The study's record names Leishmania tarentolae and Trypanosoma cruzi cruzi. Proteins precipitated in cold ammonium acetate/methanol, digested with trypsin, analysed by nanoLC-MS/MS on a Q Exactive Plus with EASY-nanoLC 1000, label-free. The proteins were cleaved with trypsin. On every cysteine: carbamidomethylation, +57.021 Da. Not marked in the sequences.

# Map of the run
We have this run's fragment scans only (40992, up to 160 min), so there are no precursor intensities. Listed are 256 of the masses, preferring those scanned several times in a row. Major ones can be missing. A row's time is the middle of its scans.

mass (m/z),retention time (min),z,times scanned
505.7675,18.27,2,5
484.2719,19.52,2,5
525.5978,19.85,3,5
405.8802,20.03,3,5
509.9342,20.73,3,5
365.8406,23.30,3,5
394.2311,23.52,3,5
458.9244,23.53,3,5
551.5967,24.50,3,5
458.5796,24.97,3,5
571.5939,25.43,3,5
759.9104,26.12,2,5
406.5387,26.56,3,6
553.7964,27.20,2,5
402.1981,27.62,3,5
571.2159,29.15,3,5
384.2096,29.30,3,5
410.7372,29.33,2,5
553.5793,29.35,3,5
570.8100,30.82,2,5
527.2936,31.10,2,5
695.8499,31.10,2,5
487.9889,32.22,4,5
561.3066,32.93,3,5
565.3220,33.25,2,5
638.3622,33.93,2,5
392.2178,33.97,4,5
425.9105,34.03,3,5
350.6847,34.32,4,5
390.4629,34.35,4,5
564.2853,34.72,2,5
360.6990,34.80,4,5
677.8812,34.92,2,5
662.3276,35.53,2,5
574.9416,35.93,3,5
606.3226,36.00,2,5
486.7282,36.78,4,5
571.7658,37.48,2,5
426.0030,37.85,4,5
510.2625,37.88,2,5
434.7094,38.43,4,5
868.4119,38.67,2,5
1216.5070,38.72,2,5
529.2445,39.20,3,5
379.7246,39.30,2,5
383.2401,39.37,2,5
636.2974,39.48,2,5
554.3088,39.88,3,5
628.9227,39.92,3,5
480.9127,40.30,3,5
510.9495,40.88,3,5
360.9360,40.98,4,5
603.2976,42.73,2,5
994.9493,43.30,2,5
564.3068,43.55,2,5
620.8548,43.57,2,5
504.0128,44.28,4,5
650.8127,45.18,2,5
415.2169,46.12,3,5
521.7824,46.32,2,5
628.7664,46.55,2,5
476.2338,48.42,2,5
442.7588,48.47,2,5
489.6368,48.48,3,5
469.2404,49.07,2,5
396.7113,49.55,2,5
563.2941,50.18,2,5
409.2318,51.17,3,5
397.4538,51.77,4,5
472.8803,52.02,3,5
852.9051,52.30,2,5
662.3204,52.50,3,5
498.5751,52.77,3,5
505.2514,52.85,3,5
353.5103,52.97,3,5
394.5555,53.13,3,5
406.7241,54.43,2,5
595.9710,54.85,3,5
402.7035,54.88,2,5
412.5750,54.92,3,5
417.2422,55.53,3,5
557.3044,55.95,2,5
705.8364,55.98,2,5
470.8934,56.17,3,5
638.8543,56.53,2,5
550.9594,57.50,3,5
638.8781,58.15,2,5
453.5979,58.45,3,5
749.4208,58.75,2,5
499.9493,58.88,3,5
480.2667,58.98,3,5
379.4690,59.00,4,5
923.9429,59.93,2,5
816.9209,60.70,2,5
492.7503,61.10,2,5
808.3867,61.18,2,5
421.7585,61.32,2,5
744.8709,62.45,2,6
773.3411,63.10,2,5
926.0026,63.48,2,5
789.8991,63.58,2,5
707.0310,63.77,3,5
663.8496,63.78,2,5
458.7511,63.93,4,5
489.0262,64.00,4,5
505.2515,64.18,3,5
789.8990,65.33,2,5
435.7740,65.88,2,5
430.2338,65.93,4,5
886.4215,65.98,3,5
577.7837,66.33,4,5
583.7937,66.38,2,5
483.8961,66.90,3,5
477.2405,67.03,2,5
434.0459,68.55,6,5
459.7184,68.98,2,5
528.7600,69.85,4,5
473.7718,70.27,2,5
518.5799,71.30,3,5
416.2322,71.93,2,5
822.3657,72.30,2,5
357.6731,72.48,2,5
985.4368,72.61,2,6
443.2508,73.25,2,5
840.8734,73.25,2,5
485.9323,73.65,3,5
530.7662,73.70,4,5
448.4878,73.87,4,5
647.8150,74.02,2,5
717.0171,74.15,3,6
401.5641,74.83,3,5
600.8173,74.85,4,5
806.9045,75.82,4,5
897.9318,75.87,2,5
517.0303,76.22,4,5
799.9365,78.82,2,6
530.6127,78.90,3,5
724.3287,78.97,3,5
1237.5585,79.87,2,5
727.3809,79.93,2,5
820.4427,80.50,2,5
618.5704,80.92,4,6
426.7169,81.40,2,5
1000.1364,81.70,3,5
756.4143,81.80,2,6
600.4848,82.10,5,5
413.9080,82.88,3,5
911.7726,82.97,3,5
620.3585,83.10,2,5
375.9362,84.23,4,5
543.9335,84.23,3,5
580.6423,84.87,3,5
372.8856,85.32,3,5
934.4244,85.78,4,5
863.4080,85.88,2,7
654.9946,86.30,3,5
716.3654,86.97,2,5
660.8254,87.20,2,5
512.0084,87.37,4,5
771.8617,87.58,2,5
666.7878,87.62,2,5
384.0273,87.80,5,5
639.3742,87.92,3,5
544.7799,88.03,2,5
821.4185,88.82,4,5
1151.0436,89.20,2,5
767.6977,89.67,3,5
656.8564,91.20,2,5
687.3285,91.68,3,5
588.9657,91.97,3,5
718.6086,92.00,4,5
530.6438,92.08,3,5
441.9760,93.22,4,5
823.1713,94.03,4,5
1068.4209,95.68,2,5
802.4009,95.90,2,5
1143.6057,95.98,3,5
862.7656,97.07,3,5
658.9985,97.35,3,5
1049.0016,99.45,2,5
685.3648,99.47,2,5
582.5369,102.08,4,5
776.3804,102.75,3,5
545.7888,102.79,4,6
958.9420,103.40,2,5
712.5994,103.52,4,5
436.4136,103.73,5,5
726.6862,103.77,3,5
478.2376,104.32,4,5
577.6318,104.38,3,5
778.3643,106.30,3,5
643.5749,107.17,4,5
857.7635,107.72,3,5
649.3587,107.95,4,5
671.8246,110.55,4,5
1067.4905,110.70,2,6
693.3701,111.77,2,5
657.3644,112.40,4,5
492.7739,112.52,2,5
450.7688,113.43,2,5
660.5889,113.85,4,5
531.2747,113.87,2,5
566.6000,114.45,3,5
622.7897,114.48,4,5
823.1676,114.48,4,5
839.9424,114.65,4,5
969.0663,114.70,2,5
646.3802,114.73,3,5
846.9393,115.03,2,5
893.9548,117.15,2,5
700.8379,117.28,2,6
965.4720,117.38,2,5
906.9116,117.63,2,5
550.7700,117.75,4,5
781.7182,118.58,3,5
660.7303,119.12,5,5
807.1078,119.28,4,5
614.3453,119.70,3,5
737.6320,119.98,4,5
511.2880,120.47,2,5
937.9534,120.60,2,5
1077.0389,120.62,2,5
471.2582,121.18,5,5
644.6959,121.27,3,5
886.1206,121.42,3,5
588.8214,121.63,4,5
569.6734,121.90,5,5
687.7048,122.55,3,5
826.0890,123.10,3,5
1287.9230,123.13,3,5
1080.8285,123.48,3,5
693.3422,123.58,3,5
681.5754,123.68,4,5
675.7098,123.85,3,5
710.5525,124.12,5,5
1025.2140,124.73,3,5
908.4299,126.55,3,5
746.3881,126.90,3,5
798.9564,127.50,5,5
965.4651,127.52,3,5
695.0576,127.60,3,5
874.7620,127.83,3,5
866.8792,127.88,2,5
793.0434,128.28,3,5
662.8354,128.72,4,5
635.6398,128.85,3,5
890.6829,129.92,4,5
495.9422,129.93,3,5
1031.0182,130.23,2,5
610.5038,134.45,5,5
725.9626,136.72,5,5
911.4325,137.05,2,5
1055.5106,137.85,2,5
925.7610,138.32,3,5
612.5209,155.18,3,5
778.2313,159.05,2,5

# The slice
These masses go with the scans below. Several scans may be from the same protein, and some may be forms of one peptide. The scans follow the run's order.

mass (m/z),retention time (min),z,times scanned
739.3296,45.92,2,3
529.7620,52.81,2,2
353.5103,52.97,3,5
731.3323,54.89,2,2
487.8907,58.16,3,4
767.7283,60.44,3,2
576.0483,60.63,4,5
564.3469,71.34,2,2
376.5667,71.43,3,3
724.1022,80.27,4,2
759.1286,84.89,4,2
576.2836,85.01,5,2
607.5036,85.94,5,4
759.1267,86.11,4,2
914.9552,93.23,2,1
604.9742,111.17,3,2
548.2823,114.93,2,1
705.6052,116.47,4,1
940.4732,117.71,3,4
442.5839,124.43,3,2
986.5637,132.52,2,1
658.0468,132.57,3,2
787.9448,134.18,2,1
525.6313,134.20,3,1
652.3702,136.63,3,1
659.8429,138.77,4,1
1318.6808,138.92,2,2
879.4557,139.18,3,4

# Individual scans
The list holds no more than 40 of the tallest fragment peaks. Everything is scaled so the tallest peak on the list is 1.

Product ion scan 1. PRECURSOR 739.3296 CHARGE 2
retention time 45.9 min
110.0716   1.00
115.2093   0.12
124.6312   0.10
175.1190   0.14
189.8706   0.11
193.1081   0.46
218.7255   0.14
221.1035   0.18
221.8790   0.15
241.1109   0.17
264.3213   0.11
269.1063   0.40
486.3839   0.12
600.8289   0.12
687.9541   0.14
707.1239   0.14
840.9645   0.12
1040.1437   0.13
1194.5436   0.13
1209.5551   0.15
Annotated peaks:
ion	m/z
y1	175.1190
y12	1209.5551
b2	269.1063
a2	241.1109
imm H	110.0716
Top candidate: HMADGAAM[Oxidation]SLSSQR
Probability: 60%
From: Uncharacterized protein (LtaPh_0805500, A0A640KEM1), if the peptide is right

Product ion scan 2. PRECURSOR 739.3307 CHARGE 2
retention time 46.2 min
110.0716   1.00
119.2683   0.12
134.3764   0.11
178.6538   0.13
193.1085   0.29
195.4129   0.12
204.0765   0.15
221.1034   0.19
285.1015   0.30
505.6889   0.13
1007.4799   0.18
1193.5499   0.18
Annotated peaks:
ion	m/z
y10	1007.4799
y12	1193.5499
b2	285.1015
b2-64	221.1034
imm H	110.0716
Top candidate: HM[Oxidation]ADGAAMSLSSQR
Probability: 60%
From: Uncharacterized protein (LtaPh_0805500, A0A640KEM1), if the peptide is right

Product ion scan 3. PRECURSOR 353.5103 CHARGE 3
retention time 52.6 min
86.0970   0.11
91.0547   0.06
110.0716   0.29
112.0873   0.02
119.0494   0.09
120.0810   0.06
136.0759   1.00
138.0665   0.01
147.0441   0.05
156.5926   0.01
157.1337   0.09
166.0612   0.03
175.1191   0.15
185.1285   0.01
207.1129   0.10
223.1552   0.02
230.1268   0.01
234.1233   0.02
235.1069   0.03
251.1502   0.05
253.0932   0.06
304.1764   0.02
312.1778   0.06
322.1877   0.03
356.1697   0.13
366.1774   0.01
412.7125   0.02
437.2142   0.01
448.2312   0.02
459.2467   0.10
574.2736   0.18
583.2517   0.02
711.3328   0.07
Annotated peaks:
ion	m/z
y1	175.1191
y2	312.1778
y2^2	156.5926
y3	459.2467
y3^2	230.1268
y4	574.2736
y5	711.3328
y5^2	356.1697
y6^2	412.7125
y7^2	448.2312
b2	235.1069
b4-18^2	234.1233
a2	207.1129
internal AL-28	157.1337
internal AL	185.1285
internal LH-28	223.1552
internal LH	251.1502
internal HD	253.0932
internal ALH	322.1877
internal LHD	366.1774
internal ALHD	437.2142
imm L/I	86.0970
imm H	110.0716
imm R-17	112.0873
imm F	120.0810
imm Y	136.0759
Top candidate: YALHDFHR
Probability: 99%
From: Uncharacterized protein (LtaPh_0805500, A0A640KEM1)

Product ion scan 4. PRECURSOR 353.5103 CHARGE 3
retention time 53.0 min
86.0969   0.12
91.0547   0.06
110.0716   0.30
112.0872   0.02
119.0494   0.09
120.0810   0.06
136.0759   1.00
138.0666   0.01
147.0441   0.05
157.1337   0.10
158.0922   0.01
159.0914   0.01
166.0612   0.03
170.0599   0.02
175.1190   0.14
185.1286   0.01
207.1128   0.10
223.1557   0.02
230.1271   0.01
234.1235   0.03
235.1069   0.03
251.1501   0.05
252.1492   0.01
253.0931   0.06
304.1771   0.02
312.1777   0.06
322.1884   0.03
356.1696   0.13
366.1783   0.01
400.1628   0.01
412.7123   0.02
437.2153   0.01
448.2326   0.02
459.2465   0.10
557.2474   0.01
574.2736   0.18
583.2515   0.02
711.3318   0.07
Same precursor as scan 3 and at about the same time. The peaks in common include scan 3's y2, y3, y3^2, y4, y5, y5^2, y6^2 and y7^2.
Annotated peaks:
ion	m/z
y1	175.1190
y2	312.1777
y3	459.2465
y3^2	230.1271
y4	574.2736
y5	711.3318
y5^2	356.1696
y6^2	412.7123
y7^2	448.2326
b2	235.1069
y1-17	158.0922
y4-17	557.2474
b4-18^2	234.1235
a2	207.1128
internal AL-28	157.1337
internal AL	185.1286
internal LH-28	223.1557
internal LH	251.1501
internal HD	253.0931
internal ALH	322.1884
internal LHD	366.1783
internal HDF	400.1628
internal ALHD	437.2153
imm L/I	86.0969
imm H	110.0716
imm R-17	112.0872
imm F	120.0810
imm Y	136.0759
Top candidate: YALHDFHR
Probability: 99%
From: Uncharacterized protein (LtaPh_0805500, A0A640KEM1)

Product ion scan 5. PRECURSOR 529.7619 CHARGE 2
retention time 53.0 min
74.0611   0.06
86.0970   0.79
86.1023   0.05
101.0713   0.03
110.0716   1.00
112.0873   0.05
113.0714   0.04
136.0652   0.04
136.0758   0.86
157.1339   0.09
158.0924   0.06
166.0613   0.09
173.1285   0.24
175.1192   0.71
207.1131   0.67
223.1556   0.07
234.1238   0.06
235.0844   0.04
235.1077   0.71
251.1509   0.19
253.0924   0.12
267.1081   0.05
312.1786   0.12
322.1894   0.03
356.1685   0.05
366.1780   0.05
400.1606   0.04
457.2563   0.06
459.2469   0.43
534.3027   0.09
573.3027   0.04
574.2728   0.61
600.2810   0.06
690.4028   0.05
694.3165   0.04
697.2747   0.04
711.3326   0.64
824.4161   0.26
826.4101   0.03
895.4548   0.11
The same neutral mass as scan 3, at another charge and at about the same time. The peaks in common include scan 3's b2, y1, y2, y3, y4, y5 and y5^2.
Annotated peaks:
ion	m/z
y1	175.1192
y2	312.1786
y3	459.2469
y4	574.2728
y5	711.3326
y5^2	356.1685
y6	824.4161
y7	895.4548
b2	235.1077
b5	600.2810
y1-17	158.0924
b4-18^2	234.1238
a2	207.1131
internal LH-28	223.1556
internal LH	251.1509
internal HD	253.0924
internal ALH	322.1894
internal LHD	366.1780
internal HDF	400.1606
imm L/I	86.0970
imm H	110.0716
imm R-17	112.0873
imm Y	136.0758
Top candidate: YALHDFHR
Probability: 99%
From: Uncharacterized protein (LtaPh_0805500, A0A640KEM1)

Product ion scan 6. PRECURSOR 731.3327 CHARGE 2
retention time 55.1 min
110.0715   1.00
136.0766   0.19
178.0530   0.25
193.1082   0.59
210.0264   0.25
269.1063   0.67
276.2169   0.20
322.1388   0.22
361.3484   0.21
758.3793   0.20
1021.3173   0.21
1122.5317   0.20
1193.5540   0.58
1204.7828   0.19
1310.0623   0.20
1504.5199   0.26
Annotated peaks:
ion	m/z
y11	1122.5317
y12	1193.5540
b2	269.1063
b3-18	322.1388
imm H	110.0715
Top candidate: HMADGAAMSLSSQR
Probability: 60%
From: Uncharacterized protein (LtaPh_0805500, A0A640KEM1), if the peptide is right

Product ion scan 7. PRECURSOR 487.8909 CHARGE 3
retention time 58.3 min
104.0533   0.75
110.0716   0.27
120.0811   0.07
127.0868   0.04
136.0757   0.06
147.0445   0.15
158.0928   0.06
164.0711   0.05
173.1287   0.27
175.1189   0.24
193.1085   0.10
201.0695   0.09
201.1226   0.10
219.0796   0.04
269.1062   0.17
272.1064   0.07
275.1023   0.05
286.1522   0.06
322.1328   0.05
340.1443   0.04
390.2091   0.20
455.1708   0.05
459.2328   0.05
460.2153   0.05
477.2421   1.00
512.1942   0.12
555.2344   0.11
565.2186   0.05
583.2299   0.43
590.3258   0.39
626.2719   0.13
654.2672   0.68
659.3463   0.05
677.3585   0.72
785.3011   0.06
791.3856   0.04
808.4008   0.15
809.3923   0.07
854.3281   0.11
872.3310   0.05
Annotated peaks:
ion	m/z
y1	175.1189
y3	390.2091
y4	477.2421
y5	590.3258
y6	677.3585
y7	808.4008
b2	269.1062
b3	340.1443
b4	455.1708
b5	512.1942
b6	583.2299
b7	654.2672
b8	785.3011
y1-17	158.0928
y2-17	286.1522
y4-18	459.2328
y4-17	460.2153
y6-18	659.3463
b3-18	322.1328
b6-18	565.2186
b9-18	854.3281
a6	555.2344
a7	626.2719
internal SL-28	173.1287
internal MS-18	201.0695
internal SL	201.1226
internal MS	219.0796
imm M	104.0533
imm H	110.0716
Top candidate: HMADGAAMSLSSQR
Probability: 99%
From: Uncharacterized protein (LtaPh_0805500, A0A640KEM1)

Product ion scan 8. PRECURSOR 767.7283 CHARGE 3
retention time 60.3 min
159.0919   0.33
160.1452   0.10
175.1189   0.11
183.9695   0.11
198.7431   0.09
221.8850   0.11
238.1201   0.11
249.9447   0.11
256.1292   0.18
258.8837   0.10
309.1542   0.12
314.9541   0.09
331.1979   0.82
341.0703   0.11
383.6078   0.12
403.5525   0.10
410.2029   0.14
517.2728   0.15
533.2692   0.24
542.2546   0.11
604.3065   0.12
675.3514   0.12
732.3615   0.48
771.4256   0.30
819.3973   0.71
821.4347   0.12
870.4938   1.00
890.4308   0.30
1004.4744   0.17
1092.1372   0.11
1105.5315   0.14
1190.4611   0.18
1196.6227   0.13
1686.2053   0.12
Annotated peaks:
ion	m/z
y1	175.1189
y5	533.2692
y6	604.3065
y7	675.3514
y8	732.3615
y9	819.3973
y9^2	410.2029
y10	890.4308
y11	1004.4744
y12	1105.5315
b7	771.4256
b8	870.4938
internal PGT-18	238.1201
internal PGT	256.1292
internal PGTATN	542.2546
Top candidate: LQAHIHAVPGTATNASGAATAGER
Probability: 90%
From: Uncharacterized protein (LtaPh_0805500, A0A640KEM1)

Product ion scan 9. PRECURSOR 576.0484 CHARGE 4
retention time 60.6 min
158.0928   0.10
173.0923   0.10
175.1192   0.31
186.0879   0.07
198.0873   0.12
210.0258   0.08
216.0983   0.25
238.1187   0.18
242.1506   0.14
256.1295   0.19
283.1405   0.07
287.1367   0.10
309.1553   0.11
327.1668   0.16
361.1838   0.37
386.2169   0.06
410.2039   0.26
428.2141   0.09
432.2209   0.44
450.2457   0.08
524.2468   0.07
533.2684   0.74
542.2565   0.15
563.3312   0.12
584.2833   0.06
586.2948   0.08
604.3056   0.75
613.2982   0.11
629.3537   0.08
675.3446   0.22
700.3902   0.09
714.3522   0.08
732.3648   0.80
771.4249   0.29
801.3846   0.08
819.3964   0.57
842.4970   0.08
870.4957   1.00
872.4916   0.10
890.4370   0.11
Same neutral mass as scan 8, in a different charge state and at about the same time. The peaks in common include scan 8's y1, y5, y6, y7, y8, y9, y9^2 and y10.
Annotated peaks:
ion	m/z
y1	175.1192
y3	361.1838
y4	432.2209
y5	533.2684
y6	604.3056
y7	675.3446
y8	732.3648
y9	819.3964
y9^2	410.2039
y10	890.4370
b2	242.1506
b4	450.2457
b5	563.3312
b6	700.3902
b7	771.4249
b7^2	386.2169
b8	870.4957
y1-17	158.0928
y2-17	287.1367
y6-18	586.2948
y8-18	714.3522
a8	842.4970
internal TA	173.0923
internal NA	186.0879
internal TN-18	198.0873
internal TN	216.0983
internal PGT-18	238.1187
internal PGT	256.1295
internal PGTA	327.1668
internal PGTAT	428.2141
internal PGTATN	542.2565
Top candidate: LQAHIHAVPGTATNASGAATAGER
Probability: 99%
From: Uncharacterized protein (LtaPh_0805500, A0A640KEM1)

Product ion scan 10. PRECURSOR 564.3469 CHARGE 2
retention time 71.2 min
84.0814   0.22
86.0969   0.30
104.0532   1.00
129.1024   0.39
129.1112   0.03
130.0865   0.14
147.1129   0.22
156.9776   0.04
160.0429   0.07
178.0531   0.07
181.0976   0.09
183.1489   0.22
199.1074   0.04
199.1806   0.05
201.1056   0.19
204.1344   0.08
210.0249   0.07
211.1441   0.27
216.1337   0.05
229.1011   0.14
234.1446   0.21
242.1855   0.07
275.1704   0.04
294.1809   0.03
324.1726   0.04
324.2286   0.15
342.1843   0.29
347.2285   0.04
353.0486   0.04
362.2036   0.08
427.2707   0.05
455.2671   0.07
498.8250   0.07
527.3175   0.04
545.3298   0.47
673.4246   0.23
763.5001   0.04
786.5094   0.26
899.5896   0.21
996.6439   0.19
Annotated peaks:
ion	m/z
y1	147.1129
y2	234.1446
y3	347.2285
y5	545.3298
y6	673.4246
y7	786.5094
y8	899.5896
y9	996.6439
y9^2	498.8250
b2	229.1011
b3	342.1843
b4	455.2671
y1-18	129.1024
y1-17	130.0865
y2-18	216.1337
y5-18	527.3175
b3-18	324.1726
a2	201.1056
a4	427.2707
internal PT-18	181.0976
internal PL-28	183.1489
internal PT	199.1074
internal PL	211.1441
internal LK	242.1855
internal PLL	324.2286
imm K-17	84.0814
imm L/I	86.0969
imm M	104.0532
Top candidate: MPLLKPTLSK
Probability: 99%
From: Uncharacterized protein (LtaPh_0805500, A0A640KEM1)

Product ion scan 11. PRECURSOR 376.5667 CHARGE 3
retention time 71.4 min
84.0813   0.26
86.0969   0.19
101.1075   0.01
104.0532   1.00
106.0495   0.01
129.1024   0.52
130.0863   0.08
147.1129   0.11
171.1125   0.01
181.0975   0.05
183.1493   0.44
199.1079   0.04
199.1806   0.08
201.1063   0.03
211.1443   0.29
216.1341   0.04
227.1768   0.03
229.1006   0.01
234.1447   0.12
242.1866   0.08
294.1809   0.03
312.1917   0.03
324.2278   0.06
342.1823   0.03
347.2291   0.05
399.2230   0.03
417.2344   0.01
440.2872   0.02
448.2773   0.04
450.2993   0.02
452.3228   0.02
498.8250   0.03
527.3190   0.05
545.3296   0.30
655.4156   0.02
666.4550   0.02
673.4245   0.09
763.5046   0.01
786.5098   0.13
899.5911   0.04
Same neutral mass as scan 10, in a different charge state and at about the same time. Shared peaks include scan 10's y1, y2, y3, y5, y6, y7, y8 and y9^2.
Annotated peaks:
ion	m/z
y1	147.1129
y2	234.1447
y3	347.2291
y4	448.2773
y5	545.3296
y6	673.4245
y7	786.5098
y8	899.5911
y8^2	450.2993
y9^2	498.8250
b2	229.1006
b3	342.1823
y1-18	129.1024
y1-17	130.0863
y2-18	216.1341
y5-18	527.3190
y6-18	655.4156
a2	201.1063
internal PT-28	171.1125
internal PT-18	181.0975
internal PL-28	183.1493
internal PT	199.1079
internal LL-28	199.1806
internal PL	211.1443
internal LL	227.1768
internal LK	242.1866
internal PTL-18	294.1809
internal PTL	312.1917
internal PLL	324.2278
internal PTLS	399.2230
internal LKPT	440.2872
internal PLLK	452.3228
imm K-17	84.0813
imm L/I	86.0969
imm K	101.1075
imm M	104.0532
Top candidate: MPLLKPTLSK
Probability: 99%
From: Uncharacterized protein (LtaPh_0805500, A0A640KEM1)

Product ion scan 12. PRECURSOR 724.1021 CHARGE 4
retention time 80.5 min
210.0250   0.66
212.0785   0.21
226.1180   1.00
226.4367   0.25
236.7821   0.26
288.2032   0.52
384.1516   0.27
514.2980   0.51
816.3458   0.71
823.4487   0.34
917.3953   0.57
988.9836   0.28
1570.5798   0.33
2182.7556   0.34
Annotated peaks:
ion	m/z
y2	288.2032
y4	514.2980
y7	823.4487
b7	816.3458
b8	917.3953
b3-64	226.1180
Top candidate: M[Oxidation]AAHFNQTPQANSLAATHYAHTPELR
Probability: 60%
From: Uncharacterized protein (LtaPh_0805500, A0A640KEM1), if the peptide is right

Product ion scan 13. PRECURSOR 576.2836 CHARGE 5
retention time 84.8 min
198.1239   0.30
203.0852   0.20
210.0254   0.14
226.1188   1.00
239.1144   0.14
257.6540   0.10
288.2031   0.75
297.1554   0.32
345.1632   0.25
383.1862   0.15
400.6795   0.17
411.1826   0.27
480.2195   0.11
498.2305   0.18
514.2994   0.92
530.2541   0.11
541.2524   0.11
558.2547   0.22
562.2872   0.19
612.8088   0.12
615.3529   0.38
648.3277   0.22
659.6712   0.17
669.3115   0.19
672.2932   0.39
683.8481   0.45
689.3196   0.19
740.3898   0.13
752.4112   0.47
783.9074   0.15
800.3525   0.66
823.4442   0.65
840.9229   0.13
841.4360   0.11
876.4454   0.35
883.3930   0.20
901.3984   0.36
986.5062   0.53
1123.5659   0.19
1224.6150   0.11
Annotated peaks:
ion	m/z
y2	288.2031
y4	514.2994
y4^2	257.6540
y5	615.3529
y6	752.4112
y7	823.4442
y8	986.5062
y9	1123.5659
y9^2	562.2872
y10	1224.6150
y10^2	612.8088
y11^2	648.3277
y12^2	683.8481
y13^2	740.3898
y14^2	783.9074
y15^2	840.9229
y16^2	876.4454
y18^3	659.6712
b2	203.0852
b4	411.1826
b5	558.2547
b6	672.2932
b7	800.3525
b7^2	400.6795
b8	901.3984
b8-18	883.3930
a4	383.1862
a5	530.2541
internal PQ-28	198.1239
internal PQ	226.1188
internal TH	239.1144
internal PQA	297.1554
internal PQANS	498.2305
Top candidate: MAAHFNQTPQANSLAATHYAHTPELR
Probability: 99%
From: Uncharacterized protein (LtaPh_0805500, A0A640KEM1)

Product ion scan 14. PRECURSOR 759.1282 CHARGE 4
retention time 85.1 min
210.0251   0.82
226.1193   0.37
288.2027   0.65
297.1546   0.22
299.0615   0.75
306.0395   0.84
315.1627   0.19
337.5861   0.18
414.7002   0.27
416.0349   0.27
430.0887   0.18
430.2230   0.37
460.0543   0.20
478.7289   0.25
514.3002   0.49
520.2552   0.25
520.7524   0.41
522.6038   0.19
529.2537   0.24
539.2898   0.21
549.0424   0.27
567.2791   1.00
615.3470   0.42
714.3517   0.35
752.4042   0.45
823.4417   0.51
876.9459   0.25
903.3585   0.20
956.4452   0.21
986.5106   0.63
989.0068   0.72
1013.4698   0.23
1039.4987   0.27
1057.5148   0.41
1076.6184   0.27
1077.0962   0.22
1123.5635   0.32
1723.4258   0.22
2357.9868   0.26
Relative to scan 13, this peptide measures about 156.10 Da heavier. The peaks in common include that scan's y2, y4, y5, y6, y7, y8 and y9. Shifted by that mass, divided by the ion's charge: that scan's b4 to 567.2791 (b5 here), b5 to 714.3517 (b6 here), b7 to 956.4452 (b8 here), b7^2 to 478.7289 (b8^2 here).
Annotated peaks:
ion	m/z
y2	288.2027
y4	514.3002
y5	615.3470
y6	752.4042
y7	823.4417
y8	986.5106
y9	1123.5635
y18^2	989.0068
b4	430.2230
b5	567.2791
b6	714.3517
b7^2	414.7002
b8	956.4452
b8^2	478.7289
b9^2	529.2537
b9-18	1039.4987
a5	539.2898
internal PQ	226.1193
internal PQA	297.1546
Top candidate: RMAAHFNQTPQANSLAATHYAHTPELR
Probability: 99%
From: Uncharacterized protein (LtaPh_0805500, A0A640KEM1)

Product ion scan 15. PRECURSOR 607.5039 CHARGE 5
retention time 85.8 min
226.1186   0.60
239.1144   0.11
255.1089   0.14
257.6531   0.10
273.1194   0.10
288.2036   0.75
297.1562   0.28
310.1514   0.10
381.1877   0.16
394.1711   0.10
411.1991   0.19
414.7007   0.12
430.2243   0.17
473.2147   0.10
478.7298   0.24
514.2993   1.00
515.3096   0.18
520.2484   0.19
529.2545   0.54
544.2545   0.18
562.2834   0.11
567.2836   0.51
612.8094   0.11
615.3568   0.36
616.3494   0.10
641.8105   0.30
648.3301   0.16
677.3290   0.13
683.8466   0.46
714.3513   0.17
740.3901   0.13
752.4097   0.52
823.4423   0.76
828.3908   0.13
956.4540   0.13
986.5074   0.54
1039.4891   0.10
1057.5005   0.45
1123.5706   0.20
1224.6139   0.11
Same neutral mass as scan 14, at another charge. The peaks in common include that scan's b8^2, b9^2, y2, y4, y6, y7, y8 and y9.
Annotated peaks:
ion	m/z
y2	288.2036
y4	514.2993
y4^2	257.6531
y6	752.4097
y7	823.4423
y8	986.5074
y9	1123.5706
y9^2	562.2834
y10	1224.6139
y10^2	612.8094
y11^2	648.3301
y12^2	683.8466
y13^2	740.3901
b4	430.2243
b5	567.2836
b6	714.3513
b7	828.3908
b7^2	414.7007
b8	956.4540
b8^2	478.7298
b9	1057.5005
b9^2	529.2545
b11^2	641.8105
b12^2	677.3290
b9-18	1039.4891
b9-18^2	520.2484
internal PQ	226.1186
internal TH	239.1144
internal ANS-18	255.1089
internal ANS	273.1194
internal PQA	297.1562
internal ATH	310.1514
internal AATH	381.1877
internal PQAN	411.1991
internal ATHY	473.2147
Top candidate: RMAAHFNQTPQANSLAATHYAHTPELR
Probability: 99%
From: Uncharacterized protein (LtaPh_0805500, A0A640KEM1)

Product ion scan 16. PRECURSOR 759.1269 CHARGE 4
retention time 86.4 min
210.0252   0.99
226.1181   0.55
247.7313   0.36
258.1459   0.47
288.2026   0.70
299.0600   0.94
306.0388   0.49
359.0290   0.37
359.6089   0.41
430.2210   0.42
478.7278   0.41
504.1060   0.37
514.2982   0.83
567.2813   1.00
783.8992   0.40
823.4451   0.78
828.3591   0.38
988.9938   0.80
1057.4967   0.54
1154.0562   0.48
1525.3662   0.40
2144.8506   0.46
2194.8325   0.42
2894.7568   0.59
The same neutral mass as scan 15, at another charge. Shared peaks include scan 15's b4, b5, b8^2, b9, y2, y4 and y7.
Annotated peaks:
ion	m/z
y2	288.2026
y4	514.2982
y7	823.4451
y14^2	783.8992
y18^2	988.9938
b4	430.2210
b5	567.2813
b8^2	478.7278
b9	1057.4967
internal PQ	226.1181
Top candidate: RMAAHFNQTPQANSLAATHYAHTPELR
Probability: 90%
From: Uncharacterized protein (LtaPh_0805500, A0A640KEM1)

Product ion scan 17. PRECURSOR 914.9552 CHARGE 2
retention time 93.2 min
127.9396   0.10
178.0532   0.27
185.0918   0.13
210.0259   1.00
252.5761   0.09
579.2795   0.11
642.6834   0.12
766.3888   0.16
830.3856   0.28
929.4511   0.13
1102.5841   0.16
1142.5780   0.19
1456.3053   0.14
Annotated peaks:
ion	m/z
y7	830.3856
y8	929.4511
y10	1142.5780
b2	185.0918
y7-64	766.3888
Top candidate: SPAGQFVNVVPEGM[Oxidation]QPR
Probability: 90%
From: Uncharacterized protein (LtaPh_0805500, A0A640KEM1)

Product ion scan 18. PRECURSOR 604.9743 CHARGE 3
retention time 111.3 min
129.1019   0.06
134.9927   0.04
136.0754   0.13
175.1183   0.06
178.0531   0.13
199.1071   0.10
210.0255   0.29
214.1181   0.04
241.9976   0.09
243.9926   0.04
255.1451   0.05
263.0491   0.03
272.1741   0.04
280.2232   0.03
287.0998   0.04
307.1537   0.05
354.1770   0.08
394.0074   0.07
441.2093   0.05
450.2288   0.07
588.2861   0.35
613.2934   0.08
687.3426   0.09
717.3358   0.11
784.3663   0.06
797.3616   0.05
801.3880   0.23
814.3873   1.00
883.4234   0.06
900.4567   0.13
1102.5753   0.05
Annotated peaks:
ion	m/z
y1	175.1183
y2	272.1741
y6	717.3358
y7	814.3873
b5	441.2093
b7	687.3426
b8	801.3880
b9	900.4567
y2-17	255.1451
y7-17	797.3616
b8-17	784.3663
b9-17	883.4234
internal VN	214.1181
internal PAGQ	354.1770
Top candidate: SPAGQFVNVVPEGMQPR
Probability: 99%
From: Uncharacterized protein (LtaPh_0805500, A0A640KEM1)

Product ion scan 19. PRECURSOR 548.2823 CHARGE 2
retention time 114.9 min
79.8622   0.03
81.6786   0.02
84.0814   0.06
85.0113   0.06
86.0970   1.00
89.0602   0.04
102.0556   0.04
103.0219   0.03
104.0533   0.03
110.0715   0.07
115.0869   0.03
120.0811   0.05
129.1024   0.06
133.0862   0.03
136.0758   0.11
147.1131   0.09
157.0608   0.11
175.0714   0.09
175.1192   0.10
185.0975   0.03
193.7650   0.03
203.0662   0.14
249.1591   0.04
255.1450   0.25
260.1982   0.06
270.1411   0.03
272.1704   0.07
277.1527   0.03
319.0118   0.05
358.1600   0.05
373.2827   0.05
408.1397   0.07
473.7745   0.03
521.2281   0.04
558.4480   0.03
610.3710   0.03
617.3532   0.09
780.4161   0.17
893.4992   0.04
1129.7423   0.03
Annotated peaks:
ion	m/z
y1	147.1131
y2	260.1982
y3	373.2827
y5	617.3532
y6	780.4161
y7	893.4992
b2	203.0662
y1-18	129.1024
a2	175.0714
internal DEL	358.1600
internal YDE	408.1397
internal IYDE	521.2281
imm K-17	84.0814
imm L/I	86.0970
imm E	102.0556
imm Y	136.0758
Top candidate: SDIYDELLK
Probability: 99%
From: Uncharacterized protein (LtaPh_0805500, A0A640KEM1)

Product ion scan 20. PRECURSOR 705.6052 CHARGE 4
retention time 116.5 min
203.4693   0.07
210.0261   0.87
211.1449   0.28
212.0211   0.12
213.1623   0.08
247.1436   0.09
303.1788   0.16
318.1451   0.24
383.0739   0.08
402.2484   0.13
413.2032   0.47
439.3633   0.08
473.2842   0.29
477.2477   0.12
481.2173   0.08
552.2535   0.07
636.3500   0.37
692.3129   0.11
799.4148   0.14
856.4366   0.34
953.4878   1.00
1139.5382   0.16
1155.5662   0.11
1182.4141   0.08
Annotated peaks:
ion	m/z
y3	303.1788
y4	402.2484
y5	473.2842
y6	636.3500
y7	799.4148
y8	856.4366
y9	953.4878
y9^2	477.2477
b2	211.1449
internal PGY	318.1451
internal PSLD	413.2032
Top candidate: LPPGVYHASSSLSSPSLDAPGYYAVAGR
Probability: 90%
From: Uncharacterized protein (LtaPh_0805500, A0A640KEM1)

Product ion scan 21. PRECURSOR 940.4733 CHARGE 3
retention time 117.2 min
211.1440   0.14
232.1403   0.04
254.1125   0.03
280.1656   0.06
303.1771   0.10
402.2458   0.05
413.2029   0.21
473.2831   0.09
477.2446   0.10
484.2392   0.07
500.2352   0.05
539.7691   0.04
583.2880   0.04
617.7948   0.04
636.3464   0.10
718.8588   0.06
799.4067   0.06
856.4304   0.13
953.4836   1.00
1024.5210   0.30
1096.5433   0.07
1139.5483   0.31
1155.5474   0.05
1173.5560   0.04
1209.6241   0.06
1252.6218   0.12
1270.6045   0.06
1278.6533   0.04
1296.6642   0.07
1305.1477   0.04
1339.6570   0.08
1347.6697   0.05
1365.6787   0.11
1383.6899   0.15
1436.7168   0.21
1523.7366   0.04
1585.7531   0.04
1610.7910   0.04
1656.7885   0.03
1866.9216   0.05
The same neutral mass as scan 20, in a different charge state. The peaks in common include scan 20's y3, y4, y5, y6, y7, y8, y9 and y9^2.
Annotated peaks:
ion	m/z
y2	232.1403
y3	303.1771
y4	402.2458
y5	473.2831
y6	636.3464
y7	799.4067
y8	856.4304
y9	953.4836
y9^2	477.2446
y10	1024.5210
y11	1139.5483
y12	1252.6218
y13	1339.6570
y14	1436.7168
y14^2	718.8588
y15	1523.7366
y16	1610.7910
b2	211.1440
b11	1096.5433
b12	1209.6241
b13	1296.6642
b14	1383.6899
b19	1866.9216
b11-18^2	539.7691
b13-18	1278.6533
b14-18	1365.6787
internal PSLD	413.2029
internal PSLDA	484.2392
Top candidate: LPPGVYHASSSLSSPSLDAPGYYAVAGR
Probability: 99%
From: Uncharacterized protein (LtaPh_0805500, A0A640KEM1)

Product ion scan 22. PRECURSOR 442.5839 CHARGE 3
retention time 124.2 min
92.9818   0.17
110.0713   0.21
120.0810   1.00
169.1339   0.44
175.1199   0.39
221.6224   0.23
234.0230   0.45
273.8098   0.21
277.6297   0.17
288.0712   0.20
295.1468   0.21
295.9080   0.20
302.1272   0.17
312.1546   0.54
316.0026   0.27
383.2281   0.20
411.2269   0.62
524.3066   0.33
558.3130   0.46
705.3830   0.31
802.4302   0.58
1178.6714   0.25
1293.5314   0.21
Annotated peaks:
ion	m/z
y1	175.1199
y4	558.3130
y5	705.3830
y6	802.4302
b3	312.1546
b4	411.2269
b5	524.3066
y2-17	295.1468
a2	169.1339
a4	383.2281
imm H	110.0713
imm F	120.0810
Top candidate: PVDVIPFFVHR
Probability: 99%
From: Uncharacterized protein (LtaPh_0805500, A0A640KEM1)

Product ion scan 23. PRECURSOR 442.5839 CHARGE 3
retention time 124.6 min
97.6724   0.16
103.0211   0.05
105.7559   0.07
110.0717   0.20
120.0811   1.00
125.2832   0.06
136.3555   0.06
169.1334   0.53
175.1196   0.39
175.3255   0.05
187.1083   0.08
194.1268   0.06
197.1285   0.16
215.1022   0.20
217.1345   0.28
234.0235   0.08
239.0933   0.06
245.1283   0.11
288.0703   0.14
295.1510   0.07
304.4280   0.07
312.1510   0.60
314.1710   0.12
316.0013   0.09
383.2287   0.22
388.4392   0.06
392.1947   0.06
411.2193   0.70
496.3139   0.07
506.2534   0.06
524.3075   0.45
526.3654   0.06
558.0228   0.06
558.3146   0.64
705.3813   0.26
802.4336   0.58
Same precursor as scan 22 and at about the same time. Recurring here: scan 22's b3, b4, b5, y1, y4, y5 and y6.
Annotated peaks:
ion	m/z
y1	175.1196
y4	558.3146
y5	705.3813
y6	802.4336
b2	197.1285
b3	312.1510
b4	411.2193
b5	524.3075
y2-17	295.1510
a2	169.1334
a4	383.2287
a5	496.3139
internal VD-28	187.1083
internal VD	215.1022
internal PF-28	217.1345
internal PF	245.1283
internal VDV	314.1710
internal PFF	392.1947
imm H	110.0717
imm F	120.0811
Top candidate: PVDVIPFFVHR
Probability: 99%
From: Uncharacterized protein (LtaPh_0805500, A0A640KEM1)

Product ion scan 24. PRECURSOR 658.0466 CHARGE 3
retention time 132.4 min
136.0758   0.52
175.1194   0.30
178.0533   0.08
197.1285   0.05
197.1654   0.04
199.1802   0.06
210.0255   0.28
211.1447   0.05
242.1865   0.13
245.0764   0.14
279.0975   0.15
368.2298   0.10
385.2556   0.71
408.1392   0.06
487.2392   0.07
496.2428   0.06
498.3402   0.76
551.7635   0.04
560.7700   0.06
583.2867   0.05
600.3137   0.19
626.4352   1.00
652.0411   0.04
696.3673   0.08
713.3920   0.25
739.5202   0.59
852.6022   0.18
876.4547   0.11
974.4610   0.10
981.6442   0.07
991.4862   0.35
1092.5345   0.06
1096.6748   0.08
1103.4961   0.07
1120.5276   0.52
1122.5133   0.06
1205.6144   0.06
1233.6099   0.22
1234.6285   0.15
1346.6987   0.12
Annotated peaks:
ion	m/z
y1	175.1194
y3	385.2556
y4	498.3402
y5	626.4352
y6	739.5202
y7	852.6022
y8	981.6442
y9	1096.6748
b5	600.3137
b6	713.3920
b7	876.4547
b8	991.4862
b8^2	496.2428
b9	1120.5276
b9^2	560.7700
b10	1233.6099
b11	1346.6987
y3-17	368.2298
b5-17	583.2867
b6-17	696.3673
b8-17	974.4610
b8-18^2	487.2392
b9-17	1103.4961
b9-18^2	551.7635
a9	1092.5345
a10	1205.6144
p-18^3	652.0411
internal LP	211.1447
internal LK	242.1865
internal DE	245.0764
internal YD	279.0975
internal YDE	408.1392
imm Y	136.0758
Top candidate: QLRSDIYDELLKLPLR
Probability: 99%
From: Uncharacterized protein (LtaPh_0805500, A0A640KEM1)

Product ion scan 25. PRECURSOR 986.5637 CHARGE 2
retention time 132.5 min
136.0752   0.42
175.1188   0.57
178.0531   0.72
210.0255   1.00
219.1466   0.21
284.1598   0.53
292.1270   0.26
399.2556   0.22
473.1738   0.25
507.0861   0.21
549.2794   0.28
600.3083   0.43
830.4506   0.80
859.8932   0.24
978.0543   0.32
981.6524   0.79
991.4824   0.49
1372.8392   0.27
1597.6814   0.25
Same neutral mass as scan 24, in a different charge state and at about the same time. The peaks in common include scan 24's b5, b8, y1 and y8.
Annotated peaks:
ion	m/z
y1	175.1188
y8	981.6524
b5	600.3083
b8	991.4824
p-17^2	978.0543
imm Y	136.0752
Top candidate: QLRSDIYDELLKLPLR
Probability: 60%
From: Uncharacterized protein (LtaPh_0805500, A0A640KEM1), if the peptide is right

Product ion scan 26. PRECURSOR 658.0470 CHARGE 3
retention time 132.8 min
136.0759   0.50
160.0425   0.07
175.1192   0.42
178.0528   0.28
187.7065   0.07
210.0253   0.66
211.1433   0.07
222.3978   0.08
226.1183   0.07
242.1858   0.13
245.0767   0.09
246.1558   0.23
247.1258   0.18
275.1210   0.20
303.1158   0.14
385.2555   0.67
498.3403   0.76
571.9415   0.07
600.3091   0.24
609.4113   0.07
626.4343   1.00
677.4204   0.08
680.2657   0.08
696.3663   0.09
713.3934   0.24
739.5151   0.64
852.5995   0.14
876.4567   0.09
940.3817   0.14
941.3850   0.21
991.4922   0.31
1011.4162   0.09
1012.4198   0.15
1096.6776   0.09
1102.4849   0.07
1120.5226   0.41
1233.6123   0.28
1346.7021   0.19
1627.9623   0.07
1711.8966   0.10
The same precursor as scan 24 and at about the same time. Shared peaks include that scan's b11, y1, y3, y4, y5, y6, y7 and y9.
Annotated peaks:
ion	m/z
y1	175.1192
y3	385.2555
y4	498.3403
y5	626.4343
y6	739.5151
y7	852.5995
y9	1096.6776
b5	600.3091
b6	713.3934
b7	876.4567
b8	991.4922
b9	1120.5226
b10	1233.6123
b11	1346.7021
y5-17	609.4113
b6-17	696.3663
internal LP	211.1433
internal LK	242.1858
internal DE	245.0767
imm Y	136.0759
Top candidate: QLRSDIYDELLKLPLR
Probability: 99%
From: Uncharacterized protein (LtaPh_0805500, A0A640KEM1)

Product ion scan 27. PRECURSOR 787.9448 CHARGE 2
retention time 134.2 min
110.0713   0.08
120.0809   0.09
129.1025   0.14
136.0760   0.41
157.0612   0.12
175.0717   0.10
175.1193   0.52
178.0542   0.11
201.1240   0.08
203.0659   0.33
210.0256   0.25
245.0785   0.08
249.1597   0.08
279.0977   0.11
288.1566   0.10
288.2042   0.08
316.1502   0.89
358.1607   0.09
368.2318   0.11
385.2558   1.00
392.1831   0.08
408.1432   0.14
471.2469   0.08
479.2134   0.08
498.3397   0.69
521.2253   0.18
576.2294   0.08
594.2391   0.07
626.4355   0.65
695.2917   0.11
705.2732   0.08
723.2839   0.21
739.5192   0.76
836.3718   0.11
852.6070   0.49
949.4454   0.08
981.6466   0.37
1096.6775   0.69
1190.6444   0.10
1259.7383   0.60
Relative to scan 24, the neutral mass is about 397.24 Da lighter. The peaks in common include scan 24's y1, y3, y4, y5, y6, y7, y8 and y9. Moved by the same mass: scan 24's b5 to 203.0659 (b2 here), b6 to 316.1502 (b3 here), b7 to 479.2134 (b4 here), b8 to 594.2391 (b5 here), b9 to 723.2839 (b6 here).
Annotated peaks:
ion	m/z
y1	175.1193
y2	288.2042
y3	385.2558
y4	498.3397
y5	626.4355
y6	739.5192
y7	852.6070
y8	981.6466
y9	1096.6775
y10	1259.7383
b2	203.0659
b3	316.1502
b4	479.2134
b5	594.2391
b6	723.2839
b7	836.3718
b8	949.4454
y3-17	368.2318
b5-18	576.2294
b6-18	705.2732
a2	175.0717
a3	288.1566
a6	695.2917
internal DE	245.0785
internal YD	279.0977
internal DEL	358.1607
internal DIY	392.1831
internal YDE	408.1432
internal DELL	471.2469
internal IYDE	521.2253
imm Y	136.0760
Top candidate: SDIYDELLKLPLR
Probability: 99%
From: Uncharacterized protein (LtaPh_0805500, A0A640KEM1)

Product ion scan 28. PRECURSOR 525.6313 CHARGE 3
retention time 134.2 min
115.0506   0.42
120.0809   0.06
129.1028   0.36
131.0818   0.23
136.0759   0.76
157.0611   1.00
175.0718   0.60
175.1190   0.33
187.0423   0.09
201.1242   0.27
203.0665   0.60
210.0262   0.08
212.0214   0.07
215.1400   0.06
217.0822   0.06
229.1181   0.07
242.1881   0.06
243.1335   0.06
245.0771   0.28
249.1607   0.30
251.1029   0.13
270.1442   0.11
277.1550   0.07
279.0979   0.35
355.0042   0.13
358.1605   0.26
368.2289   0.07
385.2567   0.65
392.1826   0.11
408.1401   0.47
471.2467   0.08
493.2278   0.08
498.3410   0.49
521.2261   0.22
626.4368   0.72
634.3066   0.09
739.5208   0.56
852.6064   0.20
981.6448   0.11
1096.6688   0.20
The same neutral mass as scan 27, in a different charge state and at about the same time. Recurring here: scan 27's y1, y3, y4, y5, y6, y7, y8 and y9.
Annotated peaks:
ion	m/z
y1	175.1190
y3	385.2567
y4	498.3410
y5	626.4368
y6	739.5208
y7	852.6064
y8	981.6448
y9	1096.6688
b2	203.0665
y3-17	368.2289
a2	175.0718
internal DI-28	201.1242
internal EL-28	215.1400
internal DE-28	217.0822
internal DI	229.1181
internal LK	242.1881
internal EL	243.1335
internal DE	245.0771
internal IY-28	249.1607
internal YD-28	251.1029
internal IY	277.1550
internal YD	279.0979
internal DEL	358.1605
internal DIY	392.1826
internal YDE	408.1401
internal DELL	471.2467
internal IYDE	521.2261
imm Y	136.0759
Top candidate: SDIYDELLKLPLR
Probability: 99%
From: Uncharacterized protein (LtaPh_0805500, A0A640KEM1)

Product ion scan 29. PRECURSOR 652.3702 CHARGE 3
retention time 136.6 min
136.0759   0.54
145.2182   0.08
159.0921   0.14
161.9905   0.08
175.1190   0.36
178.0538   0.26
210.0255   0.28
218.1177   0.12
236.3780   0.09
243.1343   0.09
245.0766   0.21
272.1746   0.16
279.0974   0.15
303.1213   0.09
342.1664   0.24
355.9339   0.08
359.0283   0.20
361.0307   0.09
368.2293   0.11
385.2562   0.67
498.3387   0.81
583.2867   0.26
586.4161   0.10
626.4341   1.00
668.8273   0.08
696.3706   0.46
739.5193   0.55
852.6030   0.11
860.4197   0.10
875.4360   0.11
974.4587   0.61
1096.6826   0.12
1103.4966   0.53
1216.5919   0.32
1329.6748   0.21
Compared with scan 24, the neutral mass is about 17.03 Da lighter. Recurring here: scan 24's y1, y3, y4, y5, y6, y7 and y9. Moved by the same mass: that scan's b5 to 583.2867, b6 to 696.3706, b8 to 974.4587, b9 to 1103.4966, b10 to 1216.5919.
Annotated peaks:
ion	m/z
y1	175.1190
y3	385.2562
y4	498.3387
y5	626.4341
y6	739.5193
y7	852.6030
y9	1096.6826
b5	583.2867
b6	696.3706
b8	974.4587
b9	1103.4966
b10	1216.5919
b11	1329.6748
y3-17	368.2293
internal EL	243.1343
internal DE	245.0766
internal YD	279.0974
imm Y	136.0759
Top candidate: [Gln->pyro-Glu]-QLRSDIYDELLKLPLR
Probability: 99%
From: Uncharacterized protein (LtaPh_0805500, A0A640KEM1)

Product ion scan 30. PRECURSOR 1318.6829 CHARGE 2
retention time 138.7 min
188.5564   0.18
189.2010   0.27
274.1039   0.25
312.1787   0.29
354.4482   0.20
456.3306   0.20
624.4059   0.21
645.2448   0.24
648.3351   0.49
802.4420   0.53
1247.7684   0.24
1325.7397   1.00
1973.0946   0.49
Annotated peaks:
ion	m/z
y2	312.1787
y6	802.4420
y11	1325.7397
b3	274.1039
Top candidate: DSAVGYAPPLGPADPVDVIPFFVHR
Probability: 60%
From: Uncharacterized protein (LtaPh_0805500, A0A640KEM1), if the peptide is right

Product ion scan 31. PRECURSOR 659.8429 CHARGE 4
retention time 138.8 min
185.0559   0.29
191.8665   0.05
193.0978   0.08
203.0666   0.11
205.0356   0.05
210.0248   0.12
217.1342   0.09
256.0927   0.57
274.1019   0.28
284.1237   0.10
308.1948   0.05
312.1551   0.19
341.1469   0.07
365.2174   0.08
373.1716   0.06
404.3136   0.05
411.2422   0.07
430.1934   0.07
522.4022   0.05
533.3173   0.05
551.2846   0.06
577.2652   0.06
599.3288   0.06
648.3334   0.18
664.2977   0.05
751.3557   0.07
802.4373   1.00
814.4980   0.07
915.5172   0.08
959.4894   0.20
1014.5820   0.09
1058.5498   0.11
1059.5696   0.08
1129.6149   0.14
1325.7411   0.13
Annotated peaks:
ion	m/z
y3	411.2422
y6	802.4373
y7	915.5172
y8	1014.5820
y9	1129.6149
y11	1325.7411
b2	203.0666
b3	274.1019
b4	373.1716
b5	430.1934
b7	664.2977
b2-18	185.0559
b3-18	256.0927
internal PAD	284.1237
internal PPL	308.1948
internal DPV	312.1551
internal GPAD	341.1469
internal PPLG	365.2174
internal PLGPAD	551.2846
Top candidate: DSAVGYAPPLGPADPVDVIPFFVHR
Probability: 90%
From: Uncharacterized protein (LtaPh_0805500, A0A640KEM1)

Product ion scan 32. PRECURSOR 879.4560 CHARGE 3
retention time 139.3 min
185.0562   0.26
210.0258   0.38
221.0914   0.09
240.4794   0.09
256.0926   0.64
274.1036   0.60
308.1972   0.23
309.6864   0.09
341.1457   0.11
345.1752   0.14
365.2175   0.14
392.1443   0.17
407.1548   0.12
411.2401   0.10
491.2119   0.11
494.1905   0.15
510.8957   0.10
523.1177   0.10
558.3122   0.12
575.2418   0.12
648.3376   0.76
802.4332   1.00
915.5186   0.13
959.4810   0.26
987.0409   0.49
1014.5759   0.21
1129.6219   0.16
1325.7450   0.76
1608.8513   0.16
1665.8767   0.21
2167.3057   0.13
The same neutral mass as scan 31, in a different charge state. Shared peaks include scan 31's b3, y3, y6, y7, y8, y9 and y11.
Annotated peaks:
ion	m/z
y3	411.2401
y4	558.3122
y6	802.4332
y7	915.5186
y8	1014.5759
y9	1129.6219
y11	1325.7450
y14	1608.8513
y15	1665.8767
y18^2	987.0409
b3	274.1036
b2-18	185.0562
b3-18	256.0926
b6-18	575.2418
internal GY	221.0914
internal PPL	308.1972
internal GPAD	341.1457
internal PPLG	365.2175
Top candidate: DSAVGYAPPLGPADPVDVIPFFVHR
Probability: 90%
From: Uncharacterized protein (LtaPh_0805500, A0A640KEM1)

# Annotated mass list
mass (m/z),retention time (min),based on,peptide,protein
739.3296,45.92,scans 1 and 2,HMADGAAM[Oxidation]SLSSQR (uncertain),"Uncharacterized protein (A0A640KEM1), if the peptide is right"
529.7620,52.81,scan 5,YALHDFHR,Uncharacterized protein (A0A640KEM1)
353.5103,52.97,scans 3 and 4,YALHDFHR,Uncharacterized protein (A0A640KEM1)
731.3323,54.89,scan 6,HMADGAAMSLSSQR (uncertain),"Uncharacterized protein (A0A640KEM1), if the peptide is right"
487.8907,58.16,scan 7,HMADGAAMSLSSQR,Uncharacterized protein (A0A640KEM1)
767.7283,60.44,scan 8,LQAHIHAVPGTATNASGAATAGER,Uncharacterized protein (A0A640KEM1)
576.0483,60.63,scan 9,LQAHIHAVPGTATNASGAATAGER,Uncharacterized protein (A0A640KEM1)
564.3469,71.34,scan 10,MPLLKPTLSK,Uncharacterized protein (A0A640KEM1)
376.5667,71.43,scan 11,MPLLKPTLSK,Uncharacterized protein (A0A640KEM1)
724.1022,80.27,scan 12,M[Oxidation]AAHFNQTPQANSLAATHYAHTPELR (uncertain),"Uncharacterized protein (A0A640KEM1), if the peptide is right"
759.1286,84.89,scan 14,RMAAHFNQTPQANSLAATHYAHTPELR,Uncharacterized protein (A0A640KEM1)
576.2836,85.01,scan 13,MAAHFNQTPQANSLAATHYAHTPELR,Uncharacterized protein (A0A640KEM1)
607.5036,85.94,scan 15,RMAAHFNQTPQANSLAATHYAHTPELR,Uncharacterized protein (A0A640KEM1)
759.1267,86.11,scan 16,RMAAHFNQTPQANSLAATHYAHTPELR,Uncharacterized protein (A0A640KEM1)
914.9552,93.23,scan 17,SPAGQFVNVVPEGM[Oxidation]QPR,Uncharacterized protein (A0A640KEM1)
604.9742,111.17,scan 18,SPAGQFVNVVPEGMQPR,Uncharacterized protein (A0A640KEM1)
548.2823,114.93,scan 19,SDIYDELLK,Uncharacterized protein (A0A640KEM1)
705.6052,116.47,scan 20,LPPGVYHASSSLSSPSLDAPGYYAVAGR,Uncharacterized protein (A0A640KEM1)
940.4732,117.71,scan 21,LPPGVYHASSSLSSPSLDAPGYYAVAGR,Uncharacterized protein (A0A640KEM1)
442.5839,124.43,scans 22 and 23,PVDVIPFFVHR,Uncharacterized protein (A0A640KEM1)
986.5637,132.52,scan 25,QLRSDIYDELLKLPLR (uncertain),"Uncharacterized protein (A0A640KEM1), if the peptide is right"
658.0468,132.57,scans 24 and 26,QLRSDIYDELLKLPLR,Uncharacterized protein (A0A640KEM1)
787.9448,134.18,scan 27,SDIYDELLKLPLR,Uncharacterized protein (A0A640KEM1)
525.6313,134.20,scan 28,SDIYDELLKLPLR,Uncharacterized protein (A0A640KEM1)
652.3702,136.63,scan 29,[Gln->pyro-Glu]-QLRSDIYDELLKLPLR,Uncharacterized protein (A0A640KEM1)
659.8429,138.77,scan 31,DSAVGYAPPLGPADPVDVIPFFVHR,Uncharacterized protein (A0A640KEM1)
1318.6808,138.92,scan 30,DSAVGYAPPLGPADPVDVIPFFVHR (uncertain),"Uncharacterized protein (A0A640KEM1), if the peptide is right"
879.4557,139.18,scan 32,DSAVGYAPPLGPADPVDVIPFFVHR,Uncharacterized protein (A0A640KEM1)

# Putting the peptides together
- Scans 3, 4, 5, 7, 8, 9, 10, 11, 13, 14, 15, 16, 17, 18, 19, 20, 21, 22, 23, 24, 26, 27, 28, 29, 31 and 32: 13 peptides of Uncharacterized protein (LtaPh_0805500, A0A640KEM1). These scans cover residues 27-94 and 98-198 of its 276 residues. Scans 1, 2, 6, 12, 25 and 30 may belong here too.